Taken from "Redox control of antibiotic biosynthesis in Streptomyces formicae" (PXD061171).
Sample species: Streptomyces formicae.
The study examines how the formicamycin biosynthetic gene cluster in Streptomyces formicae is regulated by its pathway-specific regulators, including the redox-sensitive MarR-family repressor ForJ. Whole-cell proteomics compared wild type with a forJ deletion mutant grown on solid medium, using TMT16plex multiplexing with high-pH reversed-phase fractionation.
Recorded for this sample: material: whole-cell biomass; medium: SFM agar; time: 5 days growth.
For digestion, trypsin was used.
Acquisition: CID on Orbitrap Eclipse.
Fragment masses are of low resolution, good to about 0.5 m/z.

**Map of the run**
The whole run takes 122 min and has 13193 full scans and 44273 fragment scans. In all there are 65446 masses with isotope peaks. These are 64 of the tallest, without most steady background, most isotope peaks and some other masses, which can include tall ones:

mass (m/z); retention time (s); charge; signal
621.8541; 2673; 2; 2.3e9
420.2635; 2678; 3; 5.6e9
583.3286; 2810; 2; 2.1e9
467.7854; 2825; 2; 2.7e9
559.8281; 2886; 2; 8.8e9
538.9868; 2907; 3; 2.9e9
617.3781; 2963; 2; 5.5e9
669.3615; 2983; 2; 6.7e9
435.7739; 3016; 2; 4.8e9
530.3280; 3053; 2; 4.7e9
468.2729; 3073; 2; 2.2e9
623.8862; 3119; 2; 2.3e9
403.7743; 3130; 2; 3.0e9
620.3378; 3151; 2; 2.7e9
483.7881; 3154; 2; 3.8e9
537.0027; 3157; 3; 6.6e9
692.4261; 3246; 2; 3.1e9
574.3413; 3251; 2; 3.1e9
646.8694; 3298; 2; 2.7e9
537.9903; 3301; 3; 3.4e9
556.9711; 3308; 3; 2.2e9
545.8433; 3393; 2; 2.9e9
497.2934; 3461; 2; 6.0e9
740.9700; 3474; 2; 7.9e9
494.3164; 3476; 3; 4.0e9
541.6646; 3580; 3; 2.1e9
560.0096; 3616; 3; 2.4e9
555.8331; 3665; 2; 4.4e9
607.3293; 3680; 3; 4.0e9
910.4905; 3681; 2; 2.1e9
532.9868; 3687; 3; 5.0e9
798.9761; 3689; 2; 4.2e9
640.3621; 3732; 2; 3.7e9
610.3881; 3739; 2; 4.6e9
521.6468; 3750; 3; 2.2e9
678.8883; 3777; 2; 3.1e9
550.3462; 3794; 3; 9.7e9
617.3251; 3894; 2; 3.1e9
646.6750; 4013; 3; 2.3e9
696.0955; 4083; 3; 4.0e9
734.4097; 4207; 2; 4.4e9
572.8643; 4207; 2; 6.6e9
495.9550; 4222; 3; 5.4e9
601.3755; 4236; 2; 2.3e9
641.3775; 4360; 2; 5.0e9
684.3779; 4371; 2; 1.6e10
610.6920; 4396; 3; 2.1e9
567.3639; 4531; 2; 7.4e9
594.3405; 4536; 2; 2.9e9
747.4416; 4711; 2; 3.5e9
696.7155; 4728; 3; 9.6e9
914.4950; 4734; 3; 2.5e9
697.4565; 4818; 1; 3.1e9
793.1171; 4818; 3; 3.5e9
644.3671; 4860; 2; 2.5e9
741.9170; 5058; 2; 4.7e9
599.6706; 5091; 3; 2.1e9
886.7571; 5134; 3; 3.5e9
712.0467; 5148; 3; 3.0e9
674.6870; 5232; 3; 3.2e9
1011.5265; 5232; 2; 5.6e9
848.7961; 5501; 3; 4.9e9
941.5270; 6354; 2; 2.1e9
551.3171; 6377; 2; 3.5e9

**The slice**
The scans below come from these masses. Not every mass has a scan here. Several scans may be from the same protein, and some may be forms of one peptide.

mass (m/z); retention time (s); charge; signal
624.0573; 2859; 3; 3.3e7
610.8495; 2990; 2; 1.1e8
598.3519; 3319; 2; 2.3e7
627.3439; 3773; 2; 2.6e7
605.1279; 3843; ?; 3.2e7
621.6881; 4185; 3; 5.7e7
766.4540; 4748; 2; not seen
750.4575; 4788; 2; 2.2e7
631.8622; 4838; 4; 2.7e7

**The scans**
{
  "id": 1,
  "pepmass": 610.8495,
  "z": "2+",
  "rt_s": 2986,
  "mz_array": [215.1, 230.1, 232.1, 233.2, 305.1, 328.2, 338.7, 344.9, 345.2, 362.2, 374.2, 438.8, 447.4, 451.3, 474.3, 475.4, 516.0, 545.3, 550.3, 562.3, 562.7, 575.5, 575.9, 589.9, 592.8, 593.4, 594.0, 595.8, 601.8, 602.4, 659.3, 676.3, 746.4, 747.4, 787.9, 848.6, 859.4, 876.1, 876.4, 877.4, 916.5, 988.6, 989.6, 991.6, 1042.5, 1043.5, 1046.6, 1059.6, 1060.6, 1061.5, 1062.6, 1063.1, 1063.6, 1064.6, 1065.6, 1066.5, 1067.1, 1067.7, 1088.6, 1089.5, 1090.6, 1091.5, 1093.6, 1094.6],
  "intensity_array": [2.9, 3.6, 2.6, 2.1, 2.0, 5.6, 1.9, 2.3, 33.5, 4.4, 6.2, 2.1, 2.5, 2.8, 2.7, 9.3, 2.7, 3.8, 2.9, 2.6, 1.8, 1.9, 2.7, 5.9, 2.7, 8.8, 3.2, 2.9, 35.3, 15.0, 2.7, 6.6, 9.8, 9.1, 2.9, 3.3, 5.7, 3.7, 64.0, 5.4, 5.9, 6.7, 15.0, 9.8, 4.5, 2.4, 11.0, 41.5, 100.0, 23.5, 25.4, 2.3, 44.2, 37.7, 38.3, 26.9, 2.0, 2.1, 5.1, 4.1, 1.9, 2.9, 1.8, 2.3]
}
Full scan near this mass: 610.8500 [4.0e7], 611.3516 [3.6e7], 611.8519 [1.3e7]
Fragment assignments: y2-NH3 (215.1); y2 (232.1); y3-NH3 (328.2); y3 (345.2); b1 (362.2); a2 (447.4); y4 (474.3); b2 (475.4); y5 (545.3); b3 (562.3); prec-H2O^2+ (601.8); b4 (676.3); y7 (746.4); b5 (747.4); b6 (876.4); b6 M+1 (877.4); b7 (989.6); b8 (1046.6)
Putative IDs:
#1 [+304.2071]-GLSNAEIGR, probability 99%

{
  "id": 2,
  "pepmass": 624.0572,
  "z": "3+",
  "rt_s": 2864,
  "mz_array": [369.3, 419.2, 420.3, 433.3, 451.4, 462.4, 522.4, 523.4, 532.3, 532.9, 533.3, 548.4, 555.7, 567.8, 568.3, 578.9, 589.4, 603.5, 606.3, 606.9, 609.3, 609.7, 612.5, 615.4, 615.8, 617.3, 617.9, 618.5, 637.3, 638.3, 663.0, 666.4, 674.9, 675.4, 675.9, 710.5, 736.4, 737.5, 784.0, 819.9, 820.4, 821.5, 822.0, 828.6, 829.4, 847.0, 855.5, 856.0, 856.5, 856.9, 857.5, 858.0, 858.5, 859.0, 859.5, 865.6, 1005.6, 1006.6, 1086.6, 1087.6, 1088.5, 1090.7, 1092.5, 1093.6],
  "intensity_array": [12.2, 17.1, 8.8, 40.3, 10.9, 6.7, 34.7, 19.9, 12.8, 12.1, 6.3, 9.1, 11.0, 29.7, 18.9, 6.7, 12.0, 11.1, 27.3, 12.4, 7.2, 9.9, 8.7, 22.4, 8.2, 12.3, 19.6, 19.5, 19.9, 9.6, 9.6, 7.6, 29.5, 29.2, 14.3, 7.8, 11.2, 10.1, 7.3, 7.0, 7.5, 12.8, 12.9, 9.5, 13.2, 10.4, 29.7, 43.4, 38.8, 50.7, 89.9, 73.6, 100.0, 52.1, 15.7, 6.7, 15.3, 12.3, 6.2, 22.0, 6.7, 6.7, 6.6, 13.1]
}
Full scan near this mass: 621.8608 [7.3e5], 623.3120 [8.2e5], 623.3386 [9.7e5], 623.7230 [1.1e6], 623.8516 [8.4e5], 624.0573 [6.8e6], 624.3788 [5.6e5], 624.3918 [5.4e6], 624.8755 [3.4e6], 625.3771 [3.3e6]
Fragment assignments: y1-H2O or b2^2+ (433.3); y1 (451.4); y2 (522.4); b4^2+ (532.3); b5^2+ or y8^2+ (567.8); b6^2+ (617.3); prec-H2O^3+ (618.5); y3 (637.3); y3 M+1 (638.3); b7^2+ (674.9); b8^2+ (710.5); y4 (736.4); b2 (865.6); y7 (1005.6); y7 M+1 (1006.6)
Putative IDs:
#1 [+304.2071]-K[+304.2071]QPTAVDAK[+304.2071], probability 99%

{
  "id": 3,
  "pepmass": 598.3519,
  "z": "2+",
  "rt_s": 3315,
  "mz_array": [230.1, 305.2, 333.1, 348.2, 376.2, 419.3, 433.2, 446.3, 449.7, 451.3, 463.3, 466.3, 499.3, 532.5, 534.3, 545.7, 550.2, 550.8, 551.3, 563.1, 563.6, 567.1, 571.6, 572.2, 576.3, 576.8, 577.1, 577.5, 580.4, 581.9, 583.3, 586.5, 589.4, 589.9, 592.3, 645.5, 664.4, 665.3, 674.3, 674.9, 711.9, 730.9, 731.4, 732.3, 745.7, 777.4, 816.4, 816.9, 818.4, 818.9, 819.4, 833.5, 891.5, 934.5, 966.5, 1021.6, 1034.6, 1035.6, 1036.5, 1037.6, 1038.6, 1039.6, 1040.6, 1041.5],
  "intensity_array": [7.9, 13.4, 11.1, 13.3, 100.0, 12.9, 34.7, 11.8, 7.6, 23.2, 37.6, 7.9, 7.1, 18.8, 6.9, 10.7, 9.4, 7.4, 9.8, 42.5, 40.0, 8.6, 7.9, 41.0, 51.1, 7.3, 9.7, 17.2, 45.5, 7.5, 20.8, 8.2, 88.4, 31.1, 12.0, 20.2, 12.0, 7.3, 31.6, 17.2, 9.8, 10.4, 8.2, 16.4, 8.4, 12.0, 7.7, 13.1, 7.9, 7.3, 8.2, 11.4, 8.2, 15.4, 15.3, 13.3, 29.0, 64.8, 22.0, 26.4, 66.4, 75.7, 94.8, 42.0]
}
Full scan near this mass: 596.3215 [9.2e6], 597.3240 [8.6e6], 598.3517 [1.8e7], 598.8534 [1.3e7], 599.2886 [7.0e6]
Fragment assignments: b1 (419.3); y4-H2O (446.3); b2 (532.5); y5-NH3 (534.3); y5 (551.3); prec-H2O^2+ (589.4); b3 (645.5); y6 (664.4); b4 (732.3); y7 (777.4); b5-NH3 (816.4); b5 (833.5); b6 (934.5); b7 (1021.6)
Putative IDs:
#1 [+304.2071]-NLLSTTSR, probability 99%

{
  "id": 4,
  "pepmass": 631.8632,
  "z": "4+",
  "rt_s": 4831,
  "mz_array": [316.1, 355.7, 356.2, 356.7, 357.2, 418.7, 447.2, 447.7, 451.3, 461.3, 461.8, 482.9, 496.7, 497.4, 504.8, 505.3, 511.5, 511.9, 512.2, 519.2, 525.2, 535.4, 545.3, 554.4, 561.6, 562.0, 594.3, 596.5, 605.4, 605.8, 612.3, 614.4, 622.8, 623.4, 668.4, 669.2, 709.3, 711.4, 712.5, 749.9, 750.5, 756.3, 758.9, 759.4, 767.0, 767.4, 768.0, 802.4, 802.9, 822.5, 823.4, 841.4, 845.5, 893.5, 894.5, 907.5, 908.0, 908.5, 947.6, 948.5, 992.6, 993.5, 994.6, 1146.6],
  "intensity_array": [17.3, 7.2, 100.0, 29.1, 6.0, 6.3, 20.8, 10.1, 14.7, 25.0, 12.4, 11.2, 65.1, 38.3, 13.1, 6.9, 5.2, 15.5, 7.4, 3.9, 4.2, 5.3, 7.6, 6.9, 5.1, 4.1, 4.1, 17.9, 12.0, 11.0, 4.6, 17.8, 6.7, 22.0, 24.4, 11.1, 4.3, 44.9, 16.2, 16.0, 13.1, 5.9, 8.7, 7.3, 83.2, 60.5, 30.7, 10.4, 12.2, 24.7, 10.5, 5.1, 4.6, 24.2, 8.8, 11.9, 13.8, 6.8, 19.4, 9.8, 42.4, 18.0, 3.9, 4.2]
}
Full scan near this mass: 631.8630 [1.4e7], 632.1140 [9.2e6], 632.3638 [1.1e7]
Fragment assignments: y3^2+ (356.2); y1 (451.3); y5^2+ (461.3); y6^2+ (504.8); b2 (505.3); y7^2+ (554.4); y2 (614.4); b3 (668.4); b3 M+1 (669.2); y3 (711.4); y3 M+1 (712.5); b12-H2O^2+ (749.9); b12^2+ (758.9); y11^2+ (767.0); b13^2+ (802.4); b6 (893.5); b6 M+1 (894.5); b15^2+ (908.0); b7 (992.6); b7 M+1 (993.5)
Putative IDs:
#1 [+304.2071]-EAYPAGVPVQTVSPLPYK[+304.2071], probability 99%

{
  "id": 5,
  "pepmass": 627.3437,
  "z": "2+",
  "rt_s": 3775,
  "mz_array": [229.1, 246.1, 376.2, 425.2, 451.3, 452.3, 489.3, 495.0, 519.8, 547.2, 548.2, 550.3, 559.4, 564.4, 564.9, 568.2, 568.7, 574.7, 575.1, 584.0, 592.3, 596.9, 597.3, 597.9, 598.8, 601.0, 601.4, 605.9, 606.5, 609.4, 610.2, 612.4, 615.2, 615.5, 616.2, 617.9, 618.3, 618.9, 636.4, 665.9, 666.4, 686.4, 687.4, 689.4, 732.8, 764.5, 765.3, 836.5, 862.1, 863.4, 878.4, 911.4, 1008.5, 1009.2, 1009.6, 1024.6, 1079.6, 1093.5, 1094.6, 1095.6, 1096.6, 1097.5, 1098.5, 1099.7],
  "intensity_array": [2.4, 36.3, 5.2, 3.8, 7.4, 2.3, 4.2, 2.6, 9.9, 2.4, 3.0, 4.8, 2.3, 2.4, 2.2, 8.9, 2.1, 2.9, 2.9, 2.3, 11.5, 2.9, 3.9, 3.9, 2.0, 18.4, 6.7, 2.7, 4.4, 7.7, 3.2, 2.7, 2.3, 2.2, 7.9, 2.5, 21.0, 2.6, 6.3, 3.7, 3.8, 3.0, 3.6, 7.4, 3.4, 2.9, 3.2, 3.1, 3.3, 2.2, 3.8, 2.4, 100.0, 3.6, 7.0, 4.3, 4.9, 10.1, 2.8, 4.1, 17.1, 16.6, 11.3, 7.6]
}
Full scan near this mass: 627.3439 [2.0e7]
Fragment assignments: y2-NH3 (229.1); y2 (246.1); b1 (376.2); b2 (489.3); y5-H2O (547.2); y5-NH3 (548.2); y6 (636.4); b4 (689.4); y7 (765.3); b5 (836.5); y8 (878.4); b7 (1008.5); b8 (1079.6)
Putative IDs:
#1 [+304.2071]-AIEAFGDAR, probability 99%

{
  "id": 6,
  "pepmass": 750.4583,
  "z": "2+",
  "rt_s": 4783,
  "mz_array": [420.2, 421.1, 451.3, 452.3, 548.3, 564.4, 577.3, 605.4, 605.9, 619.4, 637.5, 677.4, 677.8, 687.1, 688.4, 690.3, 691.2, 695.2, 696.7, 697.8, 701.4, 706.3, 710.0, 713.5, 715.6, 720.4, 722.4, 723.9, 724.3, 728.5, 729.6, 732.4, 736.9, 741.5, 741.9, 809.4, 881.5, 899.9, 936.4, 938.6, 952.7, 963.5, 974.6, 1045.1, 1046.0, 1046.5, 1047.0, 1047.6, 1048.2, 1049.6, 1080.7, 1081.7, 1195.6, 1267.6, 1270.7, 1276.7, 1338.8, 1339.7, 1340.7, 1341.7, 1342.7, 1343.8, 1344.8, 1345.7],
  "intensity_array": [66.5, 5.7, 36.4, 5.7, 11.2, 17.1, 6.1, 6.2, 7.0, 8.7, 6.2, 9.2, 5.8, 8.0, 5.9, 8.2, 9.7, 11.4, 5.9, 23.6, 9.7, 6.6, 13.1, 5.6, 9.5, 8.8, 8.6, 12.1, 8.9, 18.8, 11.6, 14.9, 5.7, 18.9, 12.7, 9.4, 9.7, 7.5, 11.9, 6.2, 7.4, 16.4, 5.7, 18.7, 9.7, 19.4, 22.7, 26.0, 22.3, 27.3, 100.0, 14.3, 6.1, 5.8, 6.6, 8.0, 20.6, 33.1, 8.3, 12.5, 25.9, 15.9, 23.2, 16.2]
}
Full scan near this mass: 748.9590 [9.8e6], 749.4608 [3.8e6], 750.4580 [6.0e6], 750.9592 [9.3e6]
Fragment assignments: b1 (420.2); b1 M+1 (421.1); y1 (451.3); y1 M+1 (452.3); b3 (548.3); y2 (564.4); b4 (619.4); y3 (677.4); prec-H2O^2+ (741.5); y5 (881.5); b7 (936.4); y6 (952.7); b8 (1049.6); y8 (1080.7); y8 M+1 (1081.7)
Putative IDs:
#1 [+304.2071]-N[+0.9840]GAAGFLLK[+304.2071], probability 99%

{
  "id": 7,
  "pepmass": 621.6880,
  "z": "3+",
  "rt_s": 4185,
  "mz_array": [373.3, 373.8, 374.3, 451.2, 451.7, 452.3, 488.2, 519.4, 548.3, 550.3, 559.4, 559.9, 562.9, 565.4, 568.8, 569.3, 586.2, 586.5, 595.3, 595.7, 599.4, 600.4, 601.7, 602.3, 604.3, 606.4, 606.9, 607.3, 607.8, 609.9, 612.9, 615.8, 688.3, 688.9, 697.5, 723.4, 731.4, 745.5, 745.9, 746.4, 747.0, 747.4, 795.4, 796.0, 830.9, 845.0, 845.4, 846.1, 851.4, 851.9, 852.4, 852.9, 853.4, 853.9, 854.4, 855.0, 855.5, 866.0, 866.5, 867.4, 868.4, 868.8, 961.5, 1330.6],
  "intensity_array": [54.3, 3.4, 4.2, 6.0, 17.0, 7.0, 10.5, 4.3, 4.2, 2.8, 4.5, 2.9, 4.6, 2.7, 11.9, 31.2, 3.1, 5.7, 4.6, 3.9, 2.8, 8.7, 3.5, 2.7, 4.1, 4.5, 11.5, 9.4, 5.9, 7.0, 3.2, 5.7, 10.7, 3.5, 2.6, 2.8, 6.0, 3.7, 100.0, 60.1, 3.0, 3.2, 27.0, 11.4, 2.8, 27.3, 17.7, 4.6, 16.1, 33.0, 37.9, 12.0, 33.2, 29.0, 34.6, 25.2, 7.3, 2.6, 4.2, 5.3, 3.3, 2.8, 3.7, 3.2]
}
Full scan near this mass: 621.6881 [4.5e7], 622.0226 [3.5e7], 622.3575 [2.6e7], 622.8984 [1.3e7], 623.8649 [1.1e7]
Fragment assignments: y3 (373.3); y6^2+ (373.8); y7^2+ (451.7); y4 (488.2); b2 (519.4); b7^2+ (559.4); b3-H2O or y5-NH3 (600.4); b9^2+ (688.3); y12^2+ (723.4); b4 (731.4); b10^2+ (745.9); y6 (746.4); b11^2+ (795.4); b12^2+ (845.0); b6 (961.5)
Putative IDs:
#1 [+304.2071]-LTVLTEREEDVVR, probability 99%

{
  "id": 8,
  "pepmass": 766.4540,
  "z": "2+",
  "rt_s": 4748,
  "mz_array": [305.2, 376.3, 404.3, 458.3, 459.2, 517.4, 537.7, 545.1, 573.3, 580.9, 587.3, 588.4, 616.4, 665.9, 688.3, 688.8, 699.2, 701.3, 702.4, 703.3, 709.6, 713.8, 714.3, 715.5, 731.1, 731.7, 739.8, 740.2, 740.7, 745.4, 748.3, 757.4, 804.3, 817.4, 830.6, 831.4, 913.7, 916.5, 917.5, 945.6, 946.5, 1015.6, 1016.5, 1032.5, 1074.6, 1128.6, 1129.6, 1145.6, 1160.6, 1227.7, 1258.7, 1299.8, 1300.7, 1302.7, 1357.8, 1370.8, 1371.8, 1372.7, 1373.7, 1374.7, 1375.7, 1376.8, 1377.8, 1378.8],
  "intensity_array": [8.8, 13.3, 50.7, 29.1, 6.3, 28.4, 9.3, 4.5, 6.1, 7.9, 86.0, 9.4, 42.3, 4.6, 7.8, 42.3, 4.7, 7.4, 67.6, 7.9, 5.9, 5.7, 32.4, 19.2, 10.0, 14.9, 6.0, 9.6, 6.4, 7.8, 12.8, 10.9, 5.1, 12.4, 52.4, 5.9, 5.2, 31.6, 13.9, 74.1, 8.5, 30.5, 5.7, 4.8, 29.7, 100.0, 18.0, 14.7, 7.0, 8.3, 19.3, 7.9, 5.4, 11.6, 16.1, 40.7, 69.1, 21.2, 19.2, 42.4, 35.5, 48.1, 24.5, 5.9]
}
Fragment assignments: a1 (376.3); b1 (404.3); y4 (458.3); y4 M+1 (459.2); b2 (517.4); y5 (587.3); b3 (616.4); y6 (702.4); y6 M+1 (703.3); b4 (715.5); prec-H2O^2+ (757.4); y7 (817.4); b5 (830.6); y8 (916.5); y8 M+1 (917.5); b6 (945.6); b6 M+1 (946.5); y9 (1015.6); y9 M+1 (1016.5); b7 (1074.6); y10 (1128.6); y10 M+1 (1129.6); b8 (1145.6); b9 (1258.7); b10 (1357.8)
Putative IDs:
#1 [+304.2071]-VLVVDDEALVR, probability 99%

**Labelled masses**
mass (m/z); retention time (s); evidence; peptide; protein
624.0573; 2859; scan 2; [+304.2071]-K[+304.2071]QPTAVDAK[+304.2071]; N-acetylmuramoyl-L-alanine amidase (A0A291QMJ0)
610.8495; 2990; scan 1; [+304.2071]-GLSNAEIGR; Regulatory protein, LuxR:Response regulator receiver (A0A291Q1P5)
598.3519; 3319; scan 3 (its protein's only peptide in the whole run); [+304.2071]-NLLSTTSR; alpha-L-fucosidase (A0A291QJ84) (rests on one peptide)
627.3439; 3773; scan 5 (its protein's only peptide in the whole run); [+304.2071]-AIEAFGDAR; N-acetyltransferase domain-containing protein (A0A291QC82) (rests on one peptide)
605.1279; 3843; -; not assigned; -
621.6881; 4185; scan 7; [+304.2071]-LTVLTEREEDVVR; Regulatory protein, LuxR:Response regulator receiver (A0A291Q1P5)
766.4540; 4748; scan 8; [+304.2071]-VLVVDDEALVR; Regulatory protein, LuxR:Response regulator receiver (A0A291Q1P5)
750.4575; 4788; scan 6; [+304.2071]-N[+0.9840]GAAGFLLK[+304.2071]; Regulatory protein, LuxR:Response regulator receiver (A0A291Q1P5)
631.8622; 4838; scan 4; [+304.2071]-EAYPAGVPVQTVSPLPYK[+304.2071]; N-acetylmuramoyl-L-alanine amidase (A0A291QMJ0)

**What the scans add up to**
- Scans 1, 6, 7 and 8: 4 peptides of Regulatory protein, LuxR:Response regulator receiver (KY5_0642c, A0A291Q1P5). These scans cover residues 4-14, 96-104, 152-164 and 169-177 of its 215 residues.
- Scans 2 and 4: 2 peptides of N-acetylmuramoyl-L-alanine amidase (KY5_7686c, A0A291QMJ0). These scans cover residues 553-561 and 585-602 of its 663 residues.